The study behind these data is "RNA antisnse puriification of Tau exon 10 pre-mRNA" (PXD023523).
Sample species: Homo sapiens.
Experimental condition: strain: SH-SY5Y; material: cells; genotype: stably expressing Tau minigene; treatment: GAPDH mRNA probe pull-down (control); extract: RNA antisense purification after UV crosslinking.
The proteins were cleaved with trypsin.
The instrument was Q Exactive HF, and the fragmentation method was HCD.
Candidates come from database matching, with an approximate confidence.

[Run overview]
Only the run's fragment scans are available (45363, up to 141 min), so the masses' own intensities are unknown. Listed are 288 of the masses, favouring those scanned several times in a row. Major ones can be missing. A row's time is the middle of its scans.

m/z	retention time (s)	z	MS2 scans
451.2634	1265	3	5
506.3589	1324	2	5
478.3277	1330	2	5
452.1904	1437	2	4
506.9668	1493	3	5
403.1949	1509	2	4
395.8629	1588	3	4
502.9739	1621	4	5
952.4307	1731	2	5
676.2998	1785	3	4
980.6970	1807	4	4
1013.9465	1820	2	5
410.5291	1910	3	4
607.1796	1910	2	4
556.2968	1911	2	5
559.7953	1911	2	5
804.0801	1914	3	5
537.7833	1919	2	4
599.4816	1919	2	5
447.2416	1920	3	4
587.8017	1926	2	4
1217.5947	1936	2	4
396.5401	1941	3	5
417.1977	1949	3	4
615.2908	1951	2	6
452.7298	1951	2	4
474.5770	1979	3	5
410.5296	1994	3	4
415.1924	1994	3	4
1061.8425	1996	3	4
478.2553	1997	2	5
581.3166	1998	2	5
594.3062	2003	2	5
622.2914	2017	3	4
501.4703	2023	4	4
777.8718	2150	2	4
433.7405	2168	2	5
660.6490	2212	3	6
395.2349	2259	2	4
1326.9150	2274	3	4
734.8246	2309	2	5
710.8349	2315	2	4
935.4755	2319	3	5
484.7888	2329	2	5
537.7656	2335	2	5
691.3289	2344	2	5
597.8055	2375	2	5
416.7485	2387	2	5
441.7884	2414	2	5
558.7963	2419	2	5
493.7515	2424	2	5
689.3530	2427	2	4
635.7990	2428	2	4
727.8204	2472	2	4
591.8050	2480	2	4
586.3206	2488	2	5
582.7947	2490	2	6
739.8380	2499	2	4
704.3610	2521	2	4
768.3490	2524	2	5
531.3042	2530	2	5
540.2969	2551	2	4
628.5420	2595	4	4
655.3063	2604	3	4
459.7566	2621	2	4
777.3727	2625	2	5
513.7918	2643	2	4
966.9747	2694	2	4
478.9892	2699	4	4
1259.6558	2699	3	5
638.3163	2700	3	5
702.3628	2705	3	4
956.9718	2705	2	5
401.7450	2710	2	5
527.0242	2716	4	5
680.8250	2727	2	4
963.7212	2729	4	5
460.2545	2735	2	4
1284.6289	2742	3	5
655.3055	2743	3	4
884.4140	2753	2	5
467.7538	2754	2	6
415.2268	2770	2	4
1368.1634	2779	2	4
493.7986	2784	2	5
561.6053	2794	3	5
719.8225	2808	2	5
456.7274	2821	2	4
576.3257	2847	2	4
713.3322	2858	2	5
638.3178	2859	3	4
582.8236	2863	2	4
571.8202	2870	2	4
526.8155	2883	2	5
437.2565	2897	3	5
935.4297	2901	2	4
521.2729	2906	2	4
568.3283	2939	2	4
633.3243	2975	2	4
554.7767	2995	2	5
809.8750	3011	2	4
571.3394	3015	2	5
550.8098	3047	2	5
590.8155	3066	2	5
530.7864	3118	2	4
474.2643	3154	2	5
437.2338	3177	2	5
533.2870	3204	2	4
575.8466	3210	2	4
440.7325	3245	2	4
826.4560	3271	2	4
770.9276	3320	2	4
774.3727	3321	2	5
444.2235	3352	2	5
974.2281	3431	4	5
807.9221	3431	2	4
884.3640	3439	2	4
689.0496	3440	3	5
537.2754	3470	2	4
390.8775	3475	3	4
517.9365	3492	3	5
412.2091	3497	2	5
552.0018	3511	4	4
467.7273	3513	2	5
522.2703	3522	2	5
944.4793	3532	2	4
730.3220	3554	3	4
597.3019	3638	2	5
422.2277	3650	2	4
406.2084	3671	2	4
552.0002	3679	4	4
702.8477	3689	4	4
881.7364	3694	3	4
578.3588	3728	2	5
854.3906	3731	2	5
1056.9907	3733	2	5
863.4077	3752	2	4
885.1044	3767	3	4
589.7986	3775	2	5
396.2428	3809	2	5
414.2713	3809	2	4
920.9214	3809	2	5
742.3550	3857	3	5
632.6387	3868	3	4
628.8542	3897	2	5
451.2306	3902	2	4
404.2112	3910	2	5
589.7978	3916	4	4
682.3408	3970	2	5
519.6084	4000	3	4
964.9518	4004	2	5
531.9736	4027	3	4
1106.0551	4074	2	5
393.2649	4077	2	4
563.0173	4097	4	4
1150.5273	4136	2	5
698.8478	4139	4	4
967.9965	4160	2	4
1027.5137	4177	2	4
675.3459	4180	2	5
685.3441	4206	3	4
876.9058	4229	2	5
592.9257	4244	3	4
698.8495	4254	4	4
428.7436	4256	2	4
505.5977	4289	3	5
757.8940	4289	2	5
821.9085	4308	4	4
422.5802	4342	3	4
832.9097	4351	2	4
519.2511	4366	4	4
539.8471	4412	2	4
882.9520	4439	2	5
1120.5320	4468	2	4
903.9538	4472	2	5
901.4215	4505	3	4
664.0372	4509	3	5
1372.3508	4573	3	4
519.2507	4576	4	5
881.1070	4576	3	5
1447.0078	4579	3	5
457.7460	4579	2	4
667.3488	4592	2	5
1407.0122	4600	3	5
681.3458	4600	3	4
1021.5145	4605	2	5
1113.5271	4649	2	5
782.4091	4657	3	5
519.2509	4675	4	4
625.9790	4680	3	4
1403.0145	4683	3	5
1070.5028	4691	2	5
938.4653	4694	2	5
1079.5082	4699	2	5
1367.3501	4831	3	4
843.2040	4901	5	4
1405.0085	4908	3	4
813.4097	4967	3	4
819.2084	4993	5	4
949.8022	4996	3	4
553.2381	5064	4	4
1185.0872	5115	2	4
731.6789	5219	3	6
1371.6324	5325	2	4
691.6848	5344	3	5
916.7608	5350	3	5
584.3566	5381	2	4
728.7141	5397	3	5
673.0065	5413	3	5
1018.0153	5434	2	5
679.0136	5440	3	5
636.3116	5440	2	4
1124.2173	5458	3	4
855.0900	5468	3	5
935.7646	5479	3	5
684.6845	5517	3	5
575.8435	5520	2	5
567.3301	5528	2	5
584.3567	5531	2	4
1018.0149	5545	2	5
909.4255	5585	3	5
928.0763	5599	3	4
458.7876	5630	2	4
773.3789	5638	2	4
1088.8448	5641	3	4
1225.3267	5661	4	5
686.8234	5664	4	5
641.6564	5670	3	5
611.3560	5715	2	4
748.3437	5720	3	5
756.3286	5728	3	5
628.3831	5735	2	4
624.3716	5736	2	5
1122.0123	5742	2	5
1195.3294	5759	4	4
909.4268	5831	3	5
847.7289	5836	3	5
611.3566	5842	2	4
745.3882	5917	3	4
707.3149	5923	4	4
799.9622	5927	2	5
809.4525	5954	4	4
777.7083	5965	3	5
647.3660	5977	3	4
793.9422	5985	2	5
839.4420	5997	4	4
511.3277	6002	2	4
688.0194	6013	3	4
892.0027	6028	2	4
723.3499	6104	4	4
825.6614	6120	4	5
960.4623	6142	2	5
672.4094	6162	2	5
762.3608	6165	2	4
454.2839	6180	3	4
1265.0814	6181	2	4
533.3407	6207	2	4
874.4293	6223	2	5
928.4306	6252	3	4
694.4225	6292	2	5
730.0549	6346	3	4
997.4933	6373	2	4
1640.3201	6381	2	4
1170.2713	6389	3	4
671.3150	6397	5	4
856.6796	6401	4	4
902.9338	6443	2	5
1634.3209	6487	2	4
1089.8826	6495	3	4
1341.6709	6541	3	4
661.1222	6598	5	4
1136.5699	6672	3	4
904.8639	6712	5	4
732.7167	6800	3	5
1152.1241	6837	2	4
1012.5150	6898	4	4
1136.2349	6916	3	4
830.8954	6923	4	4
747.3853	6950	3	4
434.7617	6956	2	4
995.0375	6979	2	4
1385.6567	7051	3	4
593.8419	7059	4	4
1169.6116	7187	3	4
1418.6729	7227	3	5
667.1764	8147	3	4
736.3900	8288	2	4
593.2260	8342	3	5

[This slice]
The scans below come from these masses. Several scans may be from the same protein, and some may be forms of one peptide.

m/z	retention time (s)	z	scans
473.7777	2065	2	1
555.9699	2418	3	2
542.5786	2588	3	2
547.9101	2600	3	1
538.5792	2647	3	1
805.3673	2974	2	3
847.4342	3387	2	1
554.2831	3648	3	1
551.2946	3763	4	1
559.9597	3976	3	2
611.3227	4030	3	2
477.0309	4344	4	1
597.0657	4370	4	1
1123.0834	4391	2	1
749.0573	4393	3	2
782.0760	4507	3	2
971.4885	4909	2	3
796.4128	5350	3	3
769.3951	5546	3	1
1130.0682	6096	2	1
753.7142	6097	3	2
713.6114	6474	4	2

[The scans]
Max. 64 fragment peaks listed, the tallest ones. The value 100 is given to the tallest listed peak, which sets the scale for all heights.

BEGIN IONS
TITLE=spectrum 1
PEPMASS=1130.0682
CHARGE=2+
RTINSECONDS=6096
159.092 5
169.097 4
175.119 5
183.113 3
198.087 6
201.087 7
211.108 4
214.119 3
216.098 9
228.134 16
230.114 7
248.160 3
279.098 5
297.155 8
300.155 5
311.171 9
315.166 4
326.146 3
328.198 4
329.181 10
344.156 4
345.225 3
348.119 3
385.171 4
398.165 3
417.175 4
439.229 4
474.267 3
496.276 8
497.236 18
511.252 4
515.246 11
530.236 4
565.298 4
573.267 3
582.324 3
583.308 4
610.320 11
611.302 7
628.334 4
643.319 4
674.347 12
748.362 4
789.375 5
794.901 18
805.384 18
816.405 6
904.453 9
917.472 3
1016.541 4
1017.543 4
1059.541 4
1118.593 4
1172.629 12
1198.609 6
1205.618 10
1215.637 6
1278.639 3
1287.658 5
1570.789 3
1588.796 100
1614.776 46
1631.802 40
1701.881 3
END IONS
Top candidate: unassigned

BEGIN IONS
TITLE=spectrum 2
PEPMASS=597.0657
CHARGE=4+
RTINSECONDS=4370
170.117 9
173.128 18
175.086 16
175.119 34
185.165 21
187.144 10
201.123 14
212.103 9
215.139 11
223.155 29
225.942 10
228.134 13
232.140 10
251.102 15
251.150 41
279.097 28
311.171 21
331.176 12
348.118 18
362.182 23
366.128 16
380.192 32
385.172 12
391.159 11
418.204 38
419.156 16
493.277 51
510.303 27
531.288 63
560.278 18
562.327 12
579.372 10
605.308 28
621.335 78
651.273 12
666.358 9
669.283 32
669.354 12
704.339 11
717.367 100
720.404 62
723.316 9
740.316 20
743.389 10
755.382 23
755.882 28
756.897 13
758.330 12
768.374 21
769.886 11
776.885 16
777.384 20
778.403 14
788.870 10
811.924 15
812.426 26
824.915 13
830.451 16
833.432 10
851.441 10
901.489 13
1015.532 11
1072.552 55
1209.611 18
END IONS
Top candidate: HIEIQVLGDK[Carbamyl]HGNALWLNER
Confidence: 75%
Alternatives: none of these (25%)
Source protein: Propionyl-CoA carboxylase alpha chain, mitochondrial (PCCA, P05165), if the peptide is right
Annotation:
m/z 175.119: y_1
m/z 223.155: a_2
m/z 228.134: int QV
m/z 251.150: b_2
m/z 311.171: b_5++
m/z 362.182: b_3-H2O
m/z 380.192: b_3
m/z 418.204: y_3
m/z 493.277: b_4
m/z 531.288: y_4
m/z 605.308: y_10++
m/z 621.335: b_5
m/z 669.354: y_17+++
m/z 717.367: y_5
m/z 720.404: b_6
m/z 768.374: y_13-NH3++
m/z 769.886: b_14-NH3++
m/z 776.885: y_13++
m/z 777.384: y_13++ isotope
m/z 778.403: b_14++
m/z 824.915: y_14-NH3++
m/z 830.451: y_6
m/z 833.432: y_14++
m/z 901.489: y_7
m/z 1015.532: y_8
m/z 1072.552: y_9
m/z 1209.611: y_10

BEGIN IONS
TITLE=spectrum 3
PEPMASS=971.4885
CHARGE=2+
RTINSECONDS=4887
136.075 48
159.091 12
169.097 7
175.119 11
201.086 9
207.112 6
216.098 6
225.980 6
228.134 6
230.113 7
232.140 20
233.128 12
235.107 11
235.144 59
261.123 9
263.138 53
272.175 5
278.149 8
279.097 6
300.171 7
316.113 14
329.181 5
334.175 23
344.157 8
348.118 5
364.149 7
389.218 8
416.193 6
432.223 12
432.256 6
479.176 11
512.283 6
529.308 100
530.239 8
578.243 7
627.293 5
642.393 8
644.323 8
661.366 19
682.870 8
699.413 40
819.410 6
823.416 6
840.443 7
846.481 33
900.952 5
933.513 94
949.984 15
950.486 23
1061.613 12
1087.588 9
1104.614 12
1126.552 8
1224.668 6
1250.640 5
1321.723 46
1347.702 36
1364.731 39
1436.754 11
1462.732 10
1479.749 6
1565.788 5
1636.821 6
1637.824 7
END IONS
Top candidate: VYAEDPYK[Carbamyl]SFGLPSIGR
Confidence: 90%
Alternatives: -
Source protein: Propionyl-CoA carboxylase alpha chain, mitochondrial (PCCA, P05165)
Annotation:
m/z 136.075: immonium Y
m/z 175.119: y_1
m/z 201.086: int AE
m/z 207.112: int YA-CO
m/z 232.140: y_2
m/z 233.128: int PY-CO
m/z 235.107: int YA
m/z 235.144: a_2
m/z 261.123: int PY
m/z 263.138: b_2
m/z 316.113: int AED
m/z 334.175: b_3
m/z 364.149: int YAE
m/z 432.223: int PYK[Carbamyl]
m/z 432.256: y_4
m/z 479.176: int YAED
m/z 512.283: y_5-NH3
m/z 529.308: y_5
m/z 578.243: b_5
m/z 642.393: y_6
m/z 682.870: y_12++
m/z 699.413: y_7
m/z 846.481: y_8
m/z 933.513: y_9
m/z 1087.588: y_10-NH3
m/z 1104.614: y_10
m/z 1250.640: y_11-NH3
m/z 1347.702: y_12-NH3
m/z 1364.731: y_12
m/z 1462.732: y_13-NH3
m/z 1479.749: y_13

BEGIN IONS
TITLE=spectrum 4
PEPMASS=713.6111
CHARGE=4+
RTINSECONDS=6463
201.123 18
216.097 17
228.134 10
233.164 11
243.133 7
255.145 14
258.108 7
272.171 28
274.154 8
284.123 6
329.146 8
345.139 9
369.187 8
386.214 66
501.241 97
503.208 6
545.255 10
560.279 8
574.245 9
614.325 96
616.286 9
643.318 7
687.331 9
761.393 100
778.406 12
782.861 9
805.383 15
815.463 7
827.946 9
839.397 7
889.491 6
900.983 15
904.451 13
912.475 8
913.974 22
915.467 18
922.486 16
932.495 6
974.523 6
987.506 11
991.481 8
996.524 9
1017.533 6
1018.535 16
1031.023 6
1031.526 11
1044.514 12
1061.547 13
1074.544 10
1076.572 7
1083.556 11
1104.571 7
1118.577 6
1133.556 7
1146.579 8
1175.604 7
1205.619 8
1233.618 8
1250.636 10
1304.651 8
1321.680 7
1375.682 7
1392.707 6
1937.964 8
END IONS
Top candidate: LSSQEAASSFGDDRLLIEK[Carbamyl]FIDNPR
Confidence: 90%
Alternatives: -
Source protein: Propionyl-CoA carboxylase alpha chain, mitochondrial (PCCA, P05165)
Annotation:
m/z 201.123: b_2
m/z 216.097: int SQ
m/z 243.133: int IE
m/z 255.145: y_2-NH3
m/z 258.108: int QE
m/z 272.171: y_2
m/z 329.146: int QEA
m/z 345.139: int SQE
m/z 369.187: y_3-NH3
m/z 386.214: y_3
m/z 501.241: y_4
m/z 545.255: b_5
m/z 614.325: y_5
m/z 616.286: b_6
m/z 687.331: b_7
m/z 761.393: y_6
m/z 782.861: b_15++
m/z 827.946: y_13-NH3++
m/z 913.974: y_15-NH3++
m/z 915.467: y_7-NH3
m/z 922.486: y_15++
m/z 932.495: y_7
m/z 987.506: y_16-NH3++
m/z 1031.023: y_17-NH3++
m/z 1031.526: y_17-NH3++ isotope
m/z 1044.514: y_8-NH3
m/z 1074.544: y_18-NH3++
m/z 1118.577: y_19++
m/z 1233.618: b_22++

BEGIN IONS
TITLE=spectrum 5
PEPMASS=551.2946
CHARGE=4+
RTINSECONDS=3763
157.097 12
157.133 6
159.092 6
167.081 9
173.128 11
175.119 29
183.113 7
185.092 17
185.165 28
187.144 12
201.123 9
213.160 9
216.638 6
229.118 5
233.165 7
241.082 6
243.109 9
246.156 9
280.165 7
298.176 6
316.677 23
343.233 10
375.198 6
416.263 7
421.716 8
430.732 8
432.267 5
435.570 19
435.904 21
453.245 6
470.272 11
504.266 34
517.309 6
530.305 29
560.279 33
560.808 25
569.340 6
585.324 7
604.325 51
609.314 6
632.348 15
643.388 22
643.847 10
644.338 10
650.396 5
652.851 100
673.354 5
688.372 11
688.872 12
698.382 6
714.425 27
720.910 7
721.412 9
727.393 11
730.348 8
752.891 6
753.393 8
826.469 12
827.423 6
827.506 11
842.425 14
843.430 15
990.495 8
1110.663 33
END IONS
Top candidate: NQKVVEEAPSIFLDAETRR
Confidence: 99%
Alternatives: -
Source protein: Propionyl-CoA carboxylase alpha chain, mitochondrial (PCCA, P05165)
Annotation:
m/z 157.097: int PS-CO
m/z 167.081: int PS-H2O
m/z 173.128: int SI-CO
m/z 175.119: y_1
m/z 183.113: int SI-H2O
m/z 185.092: int PS
m/z 201.123: int SI
m/z 216.638: y_3++
m/z 229.118: int VE
m/z 243.109: b_2
m/z 280.165: int PSI-H2O
m/z 298.176: int PSI
m/z 316.677: y_5++
m/z 430.732: y_7++
m/z 432.267: y_3
m/z 435.570: y_11+++
m/z 435.904: y_11+++ isotope
m/z 453.245: b_4-NH3
m/z 470.272: b_4
m/z 504.266: y_8++
m/z 560.808: y_9++
m/z 569.340: b_5
m/z 604.325: y_10++
m/z 632.348: y_5
m/z 643.847: y_11-H2O++
m/z 644.338: y_11-NH3++
m/z 652.851: y_11++
m/z 673.354: int PSIFLD
m/z 688.372: y_12++
m/z 688.872: y_12++ isotope
m/z 698.382: b_6
m/z 730.348: y_6-NH3
m/z 752.891: y_13++
m/z 753.393: y_13++ isotope
m/z 827.423: b_7
m/z 843.430: y_7-NH3
m/z 990.495: y_8-NH3

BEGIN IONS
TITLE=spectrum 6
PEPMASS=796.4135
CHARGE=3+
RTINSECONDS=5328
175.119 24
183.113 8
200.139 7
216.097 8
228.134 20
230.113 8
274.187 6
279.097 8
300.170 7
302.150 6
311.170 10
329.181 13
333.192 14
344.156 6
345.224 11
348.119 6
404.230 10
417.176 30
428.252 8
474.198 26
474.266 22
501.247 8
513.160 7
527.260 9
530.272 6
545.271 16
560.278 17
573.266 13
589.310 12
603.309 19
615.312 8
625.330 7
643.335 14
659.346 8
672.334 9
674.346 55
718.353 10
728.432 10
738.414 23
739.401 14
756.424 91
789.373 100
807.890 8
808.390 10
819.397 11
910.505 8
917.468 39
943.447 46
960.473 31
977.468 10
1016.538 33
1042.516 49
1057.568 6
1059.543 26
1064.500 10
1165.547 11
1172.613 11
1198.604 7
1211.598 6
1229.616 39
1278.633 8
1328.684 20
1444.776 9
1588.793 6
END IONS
Top candidate: KAEVNTIPGFDGVVK[Carbamyl]DAEEAVR
Confidence: 90%
Alternatives: -
Source protein: Propionyl-CoA carboxylase alpha chain, mitochondrial (PCCA, P05165)
Annotation:
m/z 175.119: y_1
m/z 183.113: b_2-NH3
m/z 200.139: b_2
m/z 216.097: int NT
m/z 274.187: y_2
m/z 302.150: int PGF
m/z 311.170: b_3-H2O
m/z 329.181: b_3
m/z 345.224: y_3
m/z 417.176: int PGFD
m/z 428.252: b_4
m/z 474.198: int PGFDG
m/z 474.266: y_4
m/z 530.272: y_9++
m/z 573.266: int PGFDGV
m/z 603.309: y_5
m/z 615.312: b_12++
m/z 625.330: b_6-H2O
m/z 643.335: b_6
m/z 674.346: y_6
m/z 728.432: a_7
m/z 738.414: b_7-H2O
m/z 739.401: b_7-NH3
m/z 756.424: b_7
m/z 789.373: y_7
m/z 807.890: y_15-NH3++
m/z 808.390: y_15-NH3++ isotope
m/z 910.505: b_9
m/z 943.447: y_8-NH3
m/z 960.473: y_8
m/z 1042.516: y_9-NH3
m/z 1057.568: b_10
m/z 1059.543: y_9
m/z 1198.604: y_11-NH3
m/z 1211.598: b_12-H2O
m/z 1229.616: b_12
m/z 1328.684: b_13

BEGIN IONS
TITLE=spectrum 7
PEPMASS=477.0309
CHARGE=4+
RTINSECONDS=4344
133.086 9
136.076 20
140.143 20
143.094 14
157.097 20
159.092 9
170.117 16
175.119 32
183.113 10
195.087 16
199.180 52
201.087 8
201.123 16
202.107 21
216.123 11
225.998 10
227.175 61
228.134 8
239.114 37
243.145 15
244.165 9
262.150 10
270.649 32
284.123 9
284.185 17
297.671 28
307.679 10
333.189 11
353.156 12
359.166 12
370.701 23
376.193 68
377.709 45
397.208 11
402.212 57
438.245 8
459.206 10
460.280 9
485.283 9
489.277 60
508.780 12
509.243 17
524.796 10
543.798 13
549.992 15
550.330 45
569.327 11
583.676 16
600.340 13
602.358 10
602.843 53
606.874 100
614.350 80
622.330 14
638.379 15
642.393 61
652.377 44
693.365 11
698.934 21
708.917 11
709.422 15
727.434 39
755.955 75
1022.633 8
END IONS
Top candidate: GVTHNIALLREVIINSR
Confidence: 99%
Alternatives: -
Source protein: Propionyl-CoA carboxylase alpha chain, mitochondrial (PCCA, P05165)
Annotation:
m/z 157.097: b_2
m/z 175.119: y_1
m/z 183.113: int VT-H2O
m/z 199.180: int LL-CO
m/z 201.123: int VT
m/z 227.175: int LL
m/z 228.134: int NI
m/z 239.114: int TH
m/z 262.150: y_2
m/z 353.156: int THN
m/z 359.166: y_3-NH3
m/z 376.193: y_3
m/z 489.277: y_4
m/z 509.243: b_5
m/z 549.992: y_14+++
m/z 550.330: y_9++
m/z 583.676: y_15+++
m/z 602.358: y_5
m/z 602.843: b_11++
m/z 606.874: y_10++
m/z 622.330: b_6
m/z 642.393: y_11++
m/z 652.377: b_12++
m/z 693.365: b_7
m/z 698.934: y_12++
m/z 708.917: b_13++
m/z 709.422: b_13++ isotope
m/z 755.955: y_13++

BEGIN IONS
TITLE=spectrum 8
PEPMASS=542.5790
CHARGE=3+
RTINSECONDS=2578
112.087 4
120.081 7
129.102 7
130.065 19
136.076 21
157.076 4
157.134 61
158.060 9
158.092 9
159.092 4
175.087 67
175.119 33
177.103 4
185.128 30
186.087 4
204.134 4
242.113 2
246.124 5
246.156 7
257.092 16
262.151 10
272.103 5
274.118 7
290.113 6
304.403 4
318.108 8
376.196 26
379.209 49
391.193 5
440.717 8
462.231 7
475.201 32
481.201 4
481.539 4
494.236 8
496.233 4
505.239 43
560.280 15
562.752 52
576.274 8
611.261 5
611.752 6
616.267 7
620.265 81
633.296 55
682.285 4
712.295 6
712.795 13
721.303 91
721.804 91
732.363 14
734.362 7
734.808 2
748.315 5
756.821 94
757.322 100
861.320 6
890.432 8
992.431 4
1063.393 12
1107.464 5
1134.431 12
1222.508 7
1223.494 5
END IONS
Top candidate: IAW[Oxidation]DDEETRDGFR
Confidence: 90%
Alternatives: -
Source protein: Propionyl-CoA carboxylase alpha chain, mitochondrial (PCCA, P05165)
Annotation:
m/z 112.087: immonium R-NH3
m/z 120.081: immonium F
m/z 157.134: a_2
m/z 158.092: y_1-NH3
m/z 159.092: immonium W
m/z 175.119: y_1
m/z 185.128: b_2
m/z 246.124: int AW[Oxidation]-CO
m/z 274.118: int AW[Oxidation]
m/z 290.113: int W[Oxidation]D-CO
m/z 318.108: int W[Oxidation]D
m/z 376.196: y_6++
m/z 379.209: y_3
m/z 440.717: y_7++
m/z 481.201: y_11+++
m/z 481.539: y_11+++ isotope
m/z 494.236: y_4
m/z 496.233: y_8-H2O++
m/z 505.239: y_8++
m/z 562.752: y_9++
m/z 611.261: y_10-H2O++
m/z 611.752: y_10-NH3++
m/z 620.265: y_10++
m/z 712.295: y_11-H2O++
m/z 712.795: y_11-NH3++
m/z 721.303: y_11++
m/z 721.804: y_11++ isotope
m/z 734.362: y_6-NH3
m/z 756.821: y_12++
m/z 757.322: y_12++ isotope
m/z 1107.464: y_9-NH3
m/z 1222.508: y_10-NH3

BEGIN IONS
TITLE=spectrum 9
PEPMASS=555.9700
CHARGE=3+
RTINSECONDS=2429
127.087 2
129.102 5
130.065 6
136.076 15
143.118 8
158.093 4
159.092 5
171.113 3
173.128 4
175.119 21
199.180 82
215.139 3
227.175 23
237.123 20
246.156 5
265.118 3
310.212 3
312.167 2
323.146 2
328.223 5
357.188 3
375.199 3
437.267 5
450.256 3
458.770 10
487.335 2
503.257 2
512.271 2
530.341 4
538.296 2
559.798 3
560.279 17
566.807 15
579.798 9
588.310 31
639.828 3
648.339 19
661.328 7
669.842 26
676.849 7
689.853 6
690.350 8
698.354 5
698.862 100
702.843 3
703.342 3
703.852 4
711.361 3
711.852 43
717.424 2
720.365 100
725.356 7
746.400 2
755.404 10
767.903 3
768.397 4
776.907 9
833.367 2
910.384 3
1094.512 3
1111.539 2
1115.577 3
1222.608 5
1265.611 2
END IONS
Top candidate: unidentified

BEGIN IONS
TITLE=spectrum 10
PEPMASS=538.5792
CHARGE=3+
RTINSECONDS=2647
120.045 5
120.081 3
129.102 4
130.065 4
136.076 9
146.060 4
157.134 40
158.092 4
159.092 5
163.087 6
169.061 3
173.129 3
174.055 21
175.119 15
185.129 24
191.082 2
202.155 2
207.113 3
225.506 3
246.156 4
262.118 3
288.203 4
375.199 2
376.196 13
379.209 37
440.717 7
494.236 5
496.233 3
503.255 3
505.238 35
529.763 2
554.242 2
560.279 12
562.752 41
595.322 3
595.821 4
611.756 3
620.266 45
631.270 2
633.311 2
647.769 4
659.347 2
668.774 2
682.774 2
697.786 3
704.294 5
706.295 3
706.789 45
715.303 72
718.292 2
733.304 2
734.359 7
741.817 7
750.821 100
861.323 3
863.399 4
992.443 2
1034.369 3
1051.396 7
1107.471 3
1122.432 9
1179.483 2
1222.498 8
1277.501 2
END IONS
Against scan 8, the neutral mass is about 12.00 Da lighter. The peaks in common include that scan's y_1, y_3, y_4, y_6++, y_7++, y_8++, y_9++ and y_10++. Shifted by that mass, divided by the ion's charge: scan 8's y_11++ to 715.303, y_12++ to 750.821.
Top candidate: IAW[Trp->Kynurenin]DDEETRDGFR
Confidence: 90%
Alternatives: -
Source protein: Propionyl-CoA carboxylase alpha chain, mitochondrial (PCCA, P05165)
Annotation:
m/z 120.081: immonium F
m/z 157.134: a_2
m/z 158.092: y_1-NH3
m/z 159.092: immonium W
m/z 175.119: y_1
m/z 185.129: b_2
m/z 262.118: int AW[Trp->Kynurenin]
m/z 375.199: b_3
m/z 376.196: y_6++
m/z 379.209: y_3
m/z 440.717: y_7++
m/z 494.236: y_4
m/z 496.233: y_8-H2O++
m/z 505.238: y_8++
m/z 554.242: y_9-NH3++
m/z 562.752: y_9++
m/z 611.756: y_10-NH3++
m/z 620.266: y_10++
m/z 633.311: y_5-NH3
m/z 706.295: y_11-H2O++
m/z 706.789: y_11-NH3++
m/z 715.303: y_11++
m/z 734.359: y_6-NH3
m/z 741.817: y_12-H2O++
m/z 750.821: y_12++
m/z 863.399: y_7-NH3
m/z 992.443: y_8-NH3
m/z 1107.471: y_9-NH3
m/z 1222.498: y_10-NH3

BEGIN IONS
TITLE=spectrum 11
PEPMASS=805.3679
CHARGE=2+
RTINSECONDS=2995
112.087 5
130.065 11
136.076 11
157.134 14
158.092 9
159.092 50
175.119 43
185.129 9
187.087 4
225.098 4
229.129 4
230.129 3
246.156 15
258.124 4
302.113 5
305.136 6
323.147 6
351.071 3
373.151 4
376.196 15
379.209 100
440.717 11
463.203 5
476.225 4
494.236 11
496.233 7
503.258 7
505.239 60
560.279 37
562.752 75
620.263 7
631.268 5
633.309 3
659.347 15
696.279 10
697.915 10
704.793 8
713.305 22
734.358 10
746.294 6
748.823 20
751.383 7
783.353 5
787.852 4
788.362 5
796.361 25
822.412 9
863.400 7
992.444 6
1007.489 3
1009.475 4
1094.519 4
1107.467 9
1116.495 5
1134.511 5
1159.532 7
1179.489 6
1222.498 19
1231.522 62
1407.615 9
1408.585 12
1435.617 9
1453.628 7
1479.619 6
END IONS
Relative to scan 10, the neutral mass is about 3.99 Da lighter. Shared peaks include that scan's y_1, y_3, y_4, y_6++, y_7++, y_8++, y_9++ and y_10++. Moved by the same mass, divided by the ion's charge: that scan's y_11++ to 713.305, y_12++ to 748.823.
Top candidate: IAWDDEETRDGFR
Confidence: 99%
Alternatives: -
Source protein: Propionyl-CoA carboxylase alpha chain, mitochondrial (PCCA, P05165)
Annotation:
m/z 112.087: immonium R-NH3
m/z 157.134: a_2
m/z 158.092: y_1-NH3
m/z 159.092: immonium W
m/z 175.119: y_1
m/z 185.129: b_2
m/z 230.129: int AW-CO
m/z 258.124: int AW
m/z 302.113: int WD
m/z 373.151: int AWD
m/z 376.196: y_6++
m/z 379.209: y_3
m/z 440.717: y_7++
m/z 476.225: y_4-H2O
m/z 494.236: y_4
m/z 496.233: y_8-H2O++
m/z 505.239: y_8++
m/z 562.752: y_9++
m/z 620.263: y_10++
m/z 633.309: y_5-NH3
m/z 704.793: y_11-NH3++
m/z 713.305: y_11++
m/z 734.358: y_6-NH3
m/z 748.823: y_12++
m/z 751.383: y_6
m/z 796.361: prec-H2O++
m/z 863.400: y_7-NH3
m/z 992.444: y_8-NH3
m/z 1009.475: y_8
m/z 1107.467: y_9-NH3
m/z 1116.495: b_9
m/z 1222.498: y_10-NH3
m/z 1231.522: b_10
m/z 1407.615: a_12
m/z 1408.585: y_11-NH3
m/z 1435.617: b_12
m/z 1479.619: y_12-NH3

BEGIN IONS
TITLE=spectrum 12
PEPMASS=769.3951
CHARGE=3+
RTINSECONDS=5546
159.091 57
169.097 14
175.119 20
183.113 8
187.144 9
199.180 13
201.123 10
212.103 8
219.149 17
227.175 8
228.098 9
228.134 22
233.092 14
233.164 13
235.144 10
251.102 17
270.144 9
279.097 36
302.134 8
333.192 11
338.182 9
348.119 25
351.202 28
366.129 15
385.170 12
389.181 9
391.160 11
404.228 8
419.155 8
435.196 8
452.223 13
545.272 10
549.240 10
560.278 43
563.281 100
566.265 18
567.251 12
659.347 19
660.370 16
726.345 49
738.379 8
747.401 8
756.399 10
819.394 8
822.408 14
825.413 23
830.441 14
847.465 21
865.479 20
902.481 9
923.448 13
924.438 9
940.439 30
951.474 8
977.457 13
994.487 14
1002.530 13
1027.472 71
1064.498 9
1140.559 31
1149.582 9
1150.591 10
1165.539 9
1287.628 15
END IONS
Top candidate: FVKGDISTK[Carbamyl]FLSDVYPDGFK
Confidence: 90%
Alternatives: -
Source protein: Propionyl-CoA carboxylase alpha chain, mitochondrial (PCCA, P05165)
Annotation:
m/z 219.149: a_2
m/z 302.134: int SDV
m/z 333.192: y_3-H2O
m/z 351.202: y_3
m/z 545.272: y_5-H2O
m/z 563.281: y_5
m/z 660.370: b_6
m/z 726.345: y_6
m/z 747.401: b_7
m/z 825.413: y_7
m/z 830.441: b_8-H2O
m/z 940.439: y_8
m/z 1002.530: b_9-NH3
m/z 1027.472: y_9
m/z 1140.559: y_10
m/z 1149.582: b_10-NH3
m/z 1150.591: b_10-NH3 isotope
m/z 1287.628: y_11

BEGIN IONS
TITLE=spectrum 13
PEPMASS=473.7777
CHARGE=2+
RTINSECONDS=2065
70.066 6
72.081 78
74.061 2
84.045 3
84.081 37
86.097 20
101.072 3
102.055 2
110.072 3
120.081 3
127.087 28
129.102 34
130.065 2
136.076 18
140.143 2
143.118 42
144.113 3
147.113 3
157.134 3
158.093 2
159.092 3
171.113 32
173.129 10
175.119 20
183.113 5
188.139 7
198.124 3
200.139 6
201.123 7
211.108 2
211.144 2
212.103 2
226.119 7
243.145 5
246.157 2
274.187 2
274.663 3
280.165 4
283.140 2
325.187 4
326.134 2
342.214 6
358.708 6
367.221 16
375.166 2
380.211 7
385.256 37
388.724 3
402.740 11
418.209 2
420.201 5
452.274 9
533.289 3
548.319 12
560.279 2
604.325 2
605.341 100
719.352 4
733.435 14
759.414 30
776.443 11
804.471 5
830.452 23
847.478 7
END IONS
Top candidate: VAK[Carbamyl]GYPLR
Confidence: 90%
Alternatives: -
Source protein: Propionyl-CoA carboxylase alpha chain, mitochondrial (PCCA, P05165)
Annotation:
m/z 70.066: immonium P
m/z 72.081: immonium V
m/z 86.097: immonium L/I
m/z 136.076: immonium Y
m/z 143.118: a_2
m/z 158.093: y_1-NH3
m/z 171.113: b_2
m/z 175.119: y_1
m/z 211.144: int PL
m/z 243.145: int AK[Carbamyl]
m/z 274.663: y_4++
m/z 325.187: b_3-NH3
m/z 342.214: b_3
m/z 380.211: y_6-NH3++
m/z 385.256: y_3
m/z 388.724: y_6++
m/z 548.319: y_4
m/z 605.341: y_5
m/z 759.414: y_6-NH3
m/z 776.443: y_6
m/z 830.452: y_7-NH3
m/z 847.478: y_7

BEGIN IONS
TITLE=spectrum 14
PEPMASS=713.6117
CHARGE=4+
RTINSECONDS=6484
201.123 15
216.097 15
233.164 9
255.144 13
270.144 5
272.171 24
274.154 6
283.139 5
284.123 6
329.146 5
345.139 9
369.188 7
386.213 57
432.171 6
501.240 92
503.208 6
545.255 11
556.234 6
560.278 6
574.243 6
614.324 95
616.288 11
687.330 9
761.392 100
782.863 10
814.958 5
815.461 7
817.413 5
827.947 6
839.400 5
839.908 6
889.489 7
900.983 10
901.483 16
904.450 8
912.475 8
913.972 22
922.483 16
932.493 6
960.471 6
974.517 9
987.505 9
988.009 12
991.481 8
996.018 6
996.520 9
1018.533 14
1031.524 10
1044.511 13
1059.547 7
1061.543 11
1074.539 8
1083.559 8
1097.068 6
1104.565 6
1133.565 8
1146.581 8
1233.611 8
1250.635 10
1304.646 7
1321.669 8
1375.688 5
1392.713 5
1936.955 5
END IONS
The same precursor as scan 4 and at about the same time. The peaks in common include that scan's b_22++, y_2, y_3, y_4, y_5, y_6, y_7 and y_15++.
Top candidate: LSSQEAASSFGDDRLLIEK[Carbamyl]FIDNPR
Confidence: 90%
Alternatives: -
Source protein: Propionyl-CoA carboxylase alpha chain, mitochondrial (PCCA, P05165)
Annotation:
m/z 201.123: b_2
m/z 216.097: int SQ
m/z 255.144: y_2-NH3
m/z 270.144: b_3-H2O
m/z 272.171: y_2
m/z 329.146: int QEA
m/z 345.139: int SQE
m/z 369.188: y_3-NH3
m/z 386.213: y_3
m/z 432.171: int SSQE
m/z 501.240: y_4
m/z 545.255: b_5
m/z 614.324: y_5
m/z 616.288: b_6
m/z 687.330: b_7
m/z 761.392: y_6
m/z 782.863: b_15++
m/z 827.947: y_13-NH3++
m/z 839.400: b_16++
m/z 839.908: b_16++ isotope
m/z 913.972: y_15-NH3++
m/z 922.483: y_15++
m/z 932.493: y_7
m/z 960.471: b_18++
m/z 987.505: y_16-NH3++
m/z 988.009: y_16-NH3++ isotope
m/z 996.018: y_16++
m/z 996.520: y_16++ isotope
m/z 1044.511: y_8-NH3
m/z 1061.543: y_8
m/z 1074.539: y_18-NH3++
m/z 1233.611: b_22++

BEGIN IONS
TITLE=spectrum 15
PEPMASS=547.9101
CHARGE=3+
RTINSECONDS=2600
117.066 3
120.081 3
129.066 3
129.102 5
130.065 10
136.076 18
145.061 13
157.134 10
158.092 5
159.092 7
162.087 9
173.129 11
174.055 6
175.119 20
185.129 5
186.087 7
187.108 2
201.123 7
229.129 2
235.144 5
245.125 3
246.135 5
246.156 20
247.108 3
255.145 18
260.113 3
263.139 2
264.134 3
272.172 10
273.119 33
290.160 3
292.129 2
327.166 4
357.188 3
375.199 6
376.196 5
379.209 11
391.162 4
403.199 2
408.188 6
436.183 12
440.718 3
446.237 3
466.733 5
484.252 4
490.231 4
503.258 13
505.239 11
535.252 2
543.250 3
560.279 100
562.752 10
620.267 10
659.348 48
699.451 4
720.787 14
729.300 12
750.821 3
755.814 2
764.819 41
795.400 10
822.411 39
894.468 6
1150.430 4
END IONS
Relative to scan 11, this peptide measures about 31.99 Da heavier. Shared peaks include that scan's b_2, y_1, y_3, y_6++, y_7++, y_8++, y_9++ and y_10++. Shifted by that mass, divided by the ion's charge: scan 11's y_11++ to 729.300, y_12++ to 764.819.
Top candidate: IAW[Dioxidation]DDEETRDGFR
Confidence: 90%
Alternatives: -
Source protein: Propionyl-CoA carboxylase alpha chain, mitochondrial (PCCA, P05165)
Annotation:
m/z 120.081: immonium F
m/z 157.134: a_2
m/z 158.092: y_1-NH3
m/z 159.092: immonium W
m/z 175.119: y_1
m/z 185.129: b_2
m/z 375.199: a_3
m/z 376.196: y_6++
m/z 379.209: y_3
m/z 403.199: b_3
m/z 440.718: y_7++
m/z 505.239: y_8++
m/z 562.752: y_9++
m/z 620.267: y_10++
m/z 720.787: y_11-NH3++
m/z 729.300: y_11++
m/z 755.814: y_12-H2O++
m/z 764.819: y_12++

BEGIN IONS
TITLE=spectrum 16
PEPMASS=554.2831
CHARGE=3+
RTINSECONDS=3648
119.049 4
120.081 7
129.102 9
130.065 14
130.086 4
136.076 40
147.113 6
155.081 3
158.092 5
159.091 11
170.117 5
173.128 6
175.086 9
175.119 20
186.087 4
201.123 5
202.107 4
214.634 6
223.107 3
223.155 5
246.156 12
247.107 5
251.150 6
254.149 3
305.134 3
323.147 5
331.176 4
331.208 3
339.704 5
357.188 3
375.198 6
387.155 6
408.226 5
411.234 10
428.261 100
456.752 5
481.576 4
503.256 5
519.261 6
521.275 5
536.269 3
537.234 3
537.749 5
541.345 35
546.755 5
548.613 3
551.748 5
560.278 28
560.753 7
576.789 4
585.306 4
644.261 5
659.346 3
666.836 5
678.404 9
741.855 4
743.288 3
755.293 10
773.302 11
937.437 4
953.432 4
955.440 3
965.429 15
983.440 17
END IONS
Top candidate: LSQYQEPLHLPGVR plus an aluminium ion in place of three protons (+23.958 Da), site not determined
Confidence: 90%
Alternatives: -
Source protein: Propionyl-CoA carboxylase alpha chain, mitochondrial (PCCA, P05165)
Annotation:
m/z 136.076: immonium Y
m/z 155.081: int PG
m/z 158.092: y_1-NH3
m/z 173.128: a_2
m/z 175.119: y_1
m/z 201.123: b_2
m/z 214.634: y_4++
m/z 223.155: int LH-CO
m/z 251.150: int LH
m/z 254.149: int PGV
m/z 331.208: y_3
m/z 339.704: y_6++
m/z 411.234: y_4-NH3
m/z 428.261: y_4
m/z 521.275: y_9++
m/z 541.345: y_5
m/z 548.613: prec-NH3+++
m/z 551.748: b_9-H2O++
m/z 560.753: b_9++
m/z 576.789: y_10-NH3++
m/z 585.306: y_10++
m/z 666.836: y_11++
m/z 678.404: y_6
m/z 755.293: b_6-H2O
m/z 773.302: b_6
m/z 955.440: a_8
m/z 965.429: b_8-H2O
m/z 983.440: b_8

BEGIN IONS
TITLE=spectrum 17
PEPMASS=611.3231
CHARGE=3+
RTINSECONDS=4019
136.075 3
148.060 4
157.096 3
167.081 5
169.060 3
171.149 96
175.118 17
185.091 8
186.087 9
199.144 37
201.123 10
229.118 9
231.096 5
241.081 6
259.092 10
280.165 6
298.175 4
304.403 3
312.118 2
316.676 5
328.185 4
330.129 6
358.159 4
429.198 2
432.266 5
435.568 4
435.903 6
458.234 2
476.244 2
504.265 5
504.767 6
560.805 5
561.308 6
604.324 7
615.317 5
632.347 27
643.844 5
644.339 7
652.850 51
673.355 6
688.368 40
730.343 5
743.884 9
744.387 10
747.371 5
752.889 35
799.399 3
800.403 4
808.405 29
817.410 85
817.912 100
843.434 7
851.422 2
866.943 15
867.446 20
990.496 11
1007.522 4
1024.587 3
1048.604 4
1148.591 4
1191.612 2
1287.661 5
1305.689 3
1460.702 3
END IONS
Against scan 5, this peptide measures about 370.20 Da lighter. The peaks in common include that scan's y_5, y_5++, y_8++, y_9++, y_10++, y_11++, y_12++ and y_13++. Moved by the same mass: that scan's b_5 to 199.144 (b_2 here), b_6 to 328.185 (b_3 here).
Top candidate: VVEEAPSIFLDAETRR
Confidence: 99%
Alternatives: -
Source protein: Propionyl-CoA carboxylase alpha chain, mitochondrial (PCCA, P05165)
Annotation:
m/z 157.096: int PS-CO
m/z 167.081: int PS-H2O
m/z 171.149: a_2
m/z 175.118: y_1
m/z 185.091: int PS
m/z 199.144: b_2
m/z 201.123: int SI
m/z 229.118: int VE
m/z 231.096: int ET
m/z 241.081: int EE-H2O
m/z 259.092: int EE
m/z 280.165: int PSI-H2O
m/z 298.175: int PSI
m/z 312.118: int EEA-H2O
m/z 316.676: y_5++
m/z 328.185: b_3
m/z 330.129: int EEA
m/z 358.159: int VEE
m/z 429.198: int VEEA
m/z 432.266: y_3
m/z 458.234: int AETR
m/z 504.265: y_8++
m/z 504.767: y_8++ isotope
m/z 560.805: y_9++
m/z 561.308: y_4
m/z 604.324: y_10++
m/z 615.317: y_5-NH3
m/z 632.347: y_5
m/z 643.844: y_11-H2O++
m/z 644.339: y_11-NH3++
m/z 652.850: y_11++
m/z 673.355: int PSIFLD
m/z 688.368: y_12++
m/z 730.343: y_6-NH3
m/z 743.884: y_13-H2O++
m/z 744.387: y_13-H2O++ isotope
m/z 747.371: y_6
m/z 752.889: y_13++
m/z 808.405: y_14-H2O++
m/z 817.410: y_14++
m/z 817.912: y_14++ isotope
m/z 843.434: y_7-NH3
m/z 866.943: y_15++
m/z 867.446: y_15++ isotope
m/z 990.496: y_8-NH3
m/z 1007.522: y_8
m/z 1287.661: y_11-NH3

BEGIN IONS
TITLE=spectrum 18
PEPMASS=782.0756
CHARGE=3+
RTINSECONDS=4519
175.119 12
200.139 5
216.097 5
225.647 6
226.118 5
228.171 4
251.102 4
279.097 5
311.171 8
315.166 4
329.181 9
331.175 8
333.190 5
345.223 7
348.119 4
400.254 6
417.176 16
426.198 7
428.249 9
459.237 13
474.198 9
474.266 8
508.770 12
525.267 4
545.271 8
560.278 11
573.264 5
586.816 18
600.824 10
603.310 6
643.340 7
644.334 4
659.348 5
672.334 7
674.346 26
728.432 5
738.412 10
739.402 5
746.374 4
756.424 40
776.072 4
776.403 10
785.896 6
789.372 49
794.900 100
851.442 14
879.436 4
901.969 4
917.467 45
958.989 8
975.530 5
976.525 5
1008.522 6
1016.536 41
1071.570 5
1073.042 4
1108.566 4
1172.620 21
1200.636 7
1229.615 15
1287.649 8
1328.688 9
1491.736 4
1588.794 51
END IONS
Compared with scan 6, the neutral mass is about 43.01 Da lighter. Shared peaks include that scan's b_12, b_13, y_1, y_3, y_4, y_5, y_6 and y_7. Moved by the same mass, divided by the ion's charge: that scan's y_8 to 917.467, y_9 to 1016.536, y_9++ to 508.770.
Top candidate: KAEVNTIPGFDGVVKDAEEAVR
Confidence: 99%
Alternatives: -
Source protein: Propionyl-CoA carboxylase alpha chain, mitochondrial (PCCA, P05165)
Annotation:
m/z 175.119: y_1
m/z 200.139: b_2
m/z 216.097: int NT
m/z 228.171: int VK
m/z 311.171: b_3-H2O
m/z 315.166: int VNT
m/z 329.181: b_3
m/z 345.223: y_3
m/z 400.254: a_4
m/z 417.176: int PGFD
m/z 428.249: b_4
m/z 459.237: y_8++
m/z 474.198: int PGFDG
m/z 474.266: y_4
m/z 508.770: y_9++
m/z 525.267: b_5-NH3
m/z 573.264: int PGFDGV
m/z 586.816: y_11++
m/z 603.310: y_5
m/z 643.340: b_6
m/z 644.334: y_12++
m/z 674.346: y_6
m/z 728.432: a_7
m/z 738.412: b_7-H2O
m/z 739.402: b_7-NH3
m/z 746.374: y_14++
m/z 756.424: b_7
m/z 776.072: prec-H2O+++
m/z 776.403: prec-NH3+++
m/z 785.896: y_15-H2O++
m/z 789.372: y_7
m/z 794.900: y_15++
m/z 851.442: y_16++
m/z 901.969: y_17++
m/z 917.467: y_8
m/z 958.989: y_18++
m/z 1008.522: y_19++
m/z 1016.536: y_9
m/z 1073.042: y_20++
m/z 1108.566: y_21++
m/z 1172.620: y_11
m/z 1229.615: b_12
m/z 1287.649: y_12
m/z 1328.688: b_13
m/z 1491.736: y_14
m/z 1588.794: y_15

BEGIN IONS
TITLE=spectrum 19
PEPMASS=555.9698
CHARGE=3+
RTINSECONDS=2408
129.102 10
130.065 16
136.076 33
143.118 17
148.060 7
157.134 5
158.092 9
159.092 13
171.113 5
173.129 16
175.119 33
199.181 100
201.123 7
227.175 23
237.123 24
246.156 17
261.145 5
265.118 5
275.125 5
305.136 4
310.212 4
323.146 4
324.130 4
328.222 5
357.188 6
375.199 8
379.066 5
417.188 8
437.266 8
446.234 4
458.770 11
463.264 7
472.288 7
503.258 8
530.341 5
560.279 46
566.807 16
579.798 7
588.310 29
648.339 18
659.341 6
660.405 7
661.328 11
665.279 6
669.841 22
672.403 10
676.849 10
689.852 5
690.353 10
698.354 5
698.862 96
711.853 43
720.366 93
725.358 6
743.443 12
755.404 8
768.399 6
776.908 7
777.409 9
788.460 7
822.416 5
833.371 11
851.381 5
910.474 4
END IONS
Top candidate: LITYGSDRTEALK[Carbamyl]R
Confidence: 80%
Alternatives: none of these (20%)
Source protein: Propionyl-CoA carboxylase alpha chain, mitochondrial (PCCA, P05165), if the peptide is right
Annotation:
m/z 136.076: immonium Y
m/z 158.092: y_1-NH3
m/z 175.119: y_1
m/z 199.181: a_2
m/z 227.175: b_2
m/z 237.123: int TY-CO
m/z 265.118: int TY
m/z 310.212: b_3-H2O
m/z 328.222: b_3
m/z 458.770: y_7++
m/z 530.341: y_4
m/z 579.798: y_10-NH3++
m/z 588.310: y_10++
m/z 661.328: y_11-NH3++
m/z 669.841: y_11++
m/z 711.853: y_12-NH3++
m/z 720.366: y_12++
m/z 768.399: y_13-NH3++
m/z 776.908: y_13++
m/z 777.409: y_13++ isotope

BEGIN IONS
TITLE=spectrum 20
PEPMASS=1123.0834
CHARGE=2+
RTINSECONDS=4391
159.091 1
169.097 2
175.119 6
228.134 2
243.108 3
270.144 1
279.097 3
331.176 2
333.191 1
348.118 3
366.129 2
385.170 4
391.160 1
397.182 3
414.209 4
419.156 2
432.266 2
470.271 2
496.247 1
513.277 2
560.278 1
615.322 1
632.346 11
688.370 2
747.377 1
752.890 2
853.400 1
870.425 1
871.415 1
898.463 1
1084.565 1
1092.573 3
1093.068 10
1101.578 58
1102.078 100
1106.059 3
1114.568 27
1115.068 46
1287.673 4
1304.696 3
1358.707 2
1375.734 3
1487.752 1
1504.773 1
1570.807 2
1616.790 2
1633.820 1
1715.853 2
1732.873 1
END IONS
Relative to scan 5, this peptide measures about 43.00 Da heavier. The peaks in common include that scan's b_2, y_1, y_3, y_5, y_12++ and y_13++. Moved by the same mass: that scan's b_4 to 513.277, b_7 to 870.425.
Top candidate: NQK[Carbamyl]VVEEAPSIFLDAETRR
Confidence: 85%
Alternatives: none of these (15%)
Source protein: Propionyl-CoA carboxylase alpha chain, mitochondrial (PCCA, P05165)
Annotation:
m/z 175.119: y_1
m/z 243.108: b_2
m/z 385.170: int EAPS
m/z 397.182: b_3-NH3
m/z 414.209: b_3
m/z 432.266: y_3
m/z 496.247: b_4-NH3
m/z 513.277: b_4
m/z 615.322: y_5-NH3
m/z 632.346: y_5
m/z 688.370: y_12++
m/z 747.377: y_6
m/z 752.890: y_13++
m/z 853.400: b_7-NH3
m/z 870.425: b_7
m/z 1114.568: prec-NH3++
m/z 1115.068: prec-NH3++ isotope
m/z 1287.673: y_11-NH3
m/z 1304.696: y_11
m/z 1358.707: y_12-NH3
m/z 1375.734: y_12
m/z 1487.752: y_13-NH3
m/z 1504.773: y_13
m/z 1616.790: y_14-NH3
m/z 1633.820: y_14
m/z 1715.853: y_15-NH3
m/z 1732.873: y_15

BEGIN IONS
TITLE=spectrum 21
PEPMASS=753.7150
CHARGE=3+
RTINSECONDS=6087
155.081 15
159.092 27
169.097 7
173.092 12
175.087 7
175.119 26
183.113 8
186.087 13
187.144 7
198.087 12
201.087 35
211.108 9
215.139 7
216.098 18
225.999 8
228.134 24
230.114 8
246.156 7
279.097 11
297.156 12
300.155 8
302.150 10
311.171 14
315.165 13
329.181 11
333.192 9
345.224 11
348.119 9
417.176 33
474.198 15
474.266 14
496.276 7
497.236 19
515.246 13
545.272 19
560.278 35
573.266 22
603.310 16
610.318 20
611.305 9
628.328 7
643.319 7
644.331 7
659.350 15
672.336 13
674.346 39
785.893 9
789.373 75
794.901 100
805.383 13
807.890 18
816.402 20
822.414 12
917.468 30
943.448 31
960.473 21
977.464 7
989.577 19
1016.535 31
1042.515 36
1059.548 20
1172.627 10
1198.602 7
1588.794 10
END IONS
Top candidate: no reliable match

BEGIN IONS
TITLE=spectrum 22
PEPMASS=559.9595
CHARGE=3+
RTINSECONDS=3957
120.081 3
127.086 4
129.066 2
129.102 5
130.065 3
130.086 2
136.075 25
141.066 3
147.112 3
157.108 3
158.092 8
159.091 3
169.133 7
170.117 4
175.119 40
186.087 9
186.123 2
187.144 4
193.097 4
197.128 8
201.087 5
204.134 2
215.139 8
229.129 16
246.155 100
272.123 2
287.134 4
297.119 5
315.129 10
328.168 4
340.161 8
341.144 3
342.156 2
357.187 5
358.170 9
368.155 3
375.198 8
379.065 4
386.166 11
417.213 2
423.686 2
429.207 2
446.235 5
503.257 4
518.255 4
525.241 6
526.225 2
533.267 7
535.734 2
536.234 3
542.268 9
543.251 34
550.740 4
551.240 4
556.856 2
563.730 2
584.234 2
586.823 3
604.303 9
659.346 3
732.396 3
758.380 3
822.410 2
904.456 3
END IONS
Top candidate: unassigned

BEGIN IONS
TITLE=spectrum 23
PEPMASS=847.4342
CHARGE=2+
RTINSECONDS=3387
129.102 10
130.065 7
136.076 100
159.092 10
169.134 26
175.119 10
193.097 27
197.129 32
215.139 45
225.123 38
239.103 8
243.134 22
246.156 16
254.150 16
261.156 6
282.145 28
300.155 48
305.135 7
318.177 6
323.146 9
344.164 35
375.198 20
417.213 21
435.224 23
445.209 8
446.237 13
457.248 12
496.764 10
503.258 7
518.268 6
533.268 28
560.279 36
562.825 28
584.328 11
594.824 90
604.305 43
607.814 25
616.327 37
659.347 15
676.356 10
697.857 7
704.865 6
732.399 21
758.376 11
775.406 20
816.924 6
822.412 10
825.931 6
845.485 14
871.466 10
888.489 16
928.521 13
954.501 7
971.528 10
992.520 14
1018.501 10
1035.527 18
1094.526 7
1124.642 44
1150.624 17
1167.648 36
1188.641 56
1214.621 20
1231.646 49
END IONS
Top candidate: EIGYPVM[Oxidation]IK[Carbamyl]ASAGGGGK
Confidence: 90%
Alternatives: -
Source protein: Propionyl-CoA carboxylase alpha chain, mitochondrial (PCCA, P05165)
Annotation:
m/z 129.102: y_1-H2O
m/z 136.076: immonium Y
m/z 169.134: int PV-CO
m/z 197.129: int PV
m/z 215.139: a_2
m/z 225.123: b_2-H2O
m/z 243.134: b_2
m/z 261.156: y_3
m/z 282.145: b_3-H2O
m/z 300.155: b_3
m/z 318.177: y_4
m/z 344.164: int PVM[Oxidation]
m/z 375.198: y_5
m/z 417.213: int GYPV
m/z 445.209: b_4-H2O
m/z 446.237: y_6
m/z 457.248: int PVM[Oxidation]I
m/z 518.268: y_11++
m/z 533.268: y_7
m/z 584.328: y_13-CH4SO++
m/z 604.305: y_8
m/z 607.814: y_13-NH3++
m/z 616.327: y_13++
m/z 659.347: b_6
m/z 697.857: y_14++
m/z 758.376: y_9-NH3
m/z 775.406: y_9
m/z 871.466: y_10-NH3
m/z 888.489: y_10
m/z 971.528: y_11-CH4SO
m/z 1018.501: y_11-NH3
m/z 1035.527: y_11
m/z 1167.648: y_13-CH4SO
m/z 1214.621: y_13-NH3
m/z 1231.646: y_13

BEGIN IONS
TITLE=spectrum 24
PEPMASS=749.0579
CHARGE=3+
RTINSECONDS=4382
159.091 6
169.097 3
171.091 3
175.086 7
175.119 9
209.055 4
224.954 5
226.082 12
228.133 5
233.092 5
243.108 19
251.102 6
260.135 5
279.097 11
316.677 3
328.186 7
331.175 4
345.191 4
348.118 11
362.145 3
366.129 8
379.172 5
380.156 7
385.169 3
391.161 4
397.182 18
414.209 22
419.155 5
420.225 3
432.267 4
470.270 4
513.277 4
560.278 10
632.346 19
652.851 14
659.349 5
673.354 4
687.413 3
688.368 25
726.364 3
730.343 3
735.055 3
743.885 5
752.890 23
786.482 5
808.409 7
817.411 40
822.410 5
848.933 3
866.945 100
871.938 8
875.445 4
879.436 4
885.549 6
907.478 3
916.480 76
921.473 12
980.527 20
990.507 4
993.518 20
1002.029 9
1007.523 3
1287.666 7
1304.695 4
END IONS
The same neutral mass as scan 20, at another charge and at about the same time. The peaks in common include that scan's b_3, b_4, y_1, y_3, y_5, y_11, y_12++ and y_13++.
Top candidate: NQK[Carbamyl]VVEEAPSIFLDAETRR
Confidence: 90%
Alternatives: -
Source protein: Propionyl-CoA carboxylase alpha chain, mitochondrial (PCCA, P05165)
Annotation:
m/z 169.097: int AP
m/z 175.119: y_1
m/z 226.082: b_2-NH3
m/z 243.108: b_2
m/z 316.677: y_5++
m/z 328.186: int VVE
m/z 385.169: int EAPS
m/z 397.182: b_3-NH3
m/z 414.209: b_3
m/z 432.267: y_3
m/z 513.277: b_4
m/z 632.346: y_5
m/z 652.851: y_11++
m/z 673.354: int PSIFLD
m/z 688.368: y_12++
m/z 730.343: y_6-NH3
m/z 743.885: y_13-H2O++
m/z 752.890: y_13++
m/z 808.409: y_14-H2O++
m/z 817.411: y_14++
m/z 866.945: y_15++
m/z 907.478: y_16-H2O++
m/z 916.480: y_16++
m/z 990.507: y_8-NH3
m/z 993.518: y_17-NH3++
m/z 1002.029: y_17++
m/z 1007.523: y_8
m/z 1287.666: y_11-NH3
m/z 1304.695: y_11

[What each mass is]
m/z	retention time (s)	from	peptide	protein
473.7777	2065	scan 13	VAK[Carbamyl]GYPLR	PCCA
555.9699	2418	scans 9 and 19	LITYGSDRTEALK[Carbamyl]R (uncertain)	PCCA, if the peptide is right
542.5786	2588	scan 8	IAW[Oxidation]DDEETRDGFR	PCCA
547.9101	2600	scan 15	IAW[Dioxidation]DDEETRDGFR	PCCA
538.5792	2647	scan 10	IAW[Trp->Kynurenin]DDEETRDGFR	PCCA
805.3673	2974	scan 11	IAWDDEETRDGFR	PCCA
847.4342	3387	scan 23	EIGYPVM[Oxidation]IK[Carbamyl]ASAGGGGK	PCCA
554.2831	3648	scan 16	LSQYQEPLHLPGVR and an aluminium ion in place of three protons (+23.958 Da), position not fixed by the fragments	PCCA
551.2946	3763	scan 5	NQKVVEEAPSIFLDAETRR	PCCA
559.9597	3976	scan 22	not assigned	-
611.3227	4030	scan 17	VVEEAPSIFLDAETRR	PCCA
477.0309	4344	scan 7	GVTHNIALLREVIINSR	PCCA
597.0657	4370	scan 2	HIEIQVLGDK[Carbamyl]HGNALWLNER (uncertain)	PCCA, if the peptide is right
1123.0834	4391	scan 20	NQK[Carbamyl]VVEEAPSIFLDAETRR	PCCA
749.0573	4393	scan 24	NQK[Carbamyl]VVEEAPSIFLDAETRR	PCCA
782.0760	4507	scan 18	KAEVNTIPGFDGVVKDAEEAVR	PCCA
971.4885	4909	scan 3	VYAEDPYK[Carbamyl]SFGLPSIGR	PCCA
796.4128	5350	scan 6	KAEVNTIPGFDGVVK[Carbamyl]DAEEAVR	PCCA
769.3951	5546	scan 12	FVKGDISTK[Carbamyl]FLSDVYPDGFK	PCCA
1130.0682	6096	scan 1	not assigned	-
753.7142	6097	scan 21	not assigned	-
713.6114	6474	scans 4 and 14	LSSQEAASSFGDDRLLIEK[Carbamyl]FIDNPR	PCCA

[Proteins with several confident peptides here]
- Scans 3, 4, 5, 6, 7, 8, 10, 11, 12, 13, 14, 15, 16, 17, 18, 20, 23 and 24: 11 peptides of Propionyl-CoA carboxylase alpha chain, mitochondrial (PCCA, P05165). These scans cover residues 186-207, 211-227, 231-268, 296-314, 376-383, 400-430 and 477-513 of its 728 residues. Scans 2 and 19 may belong here too.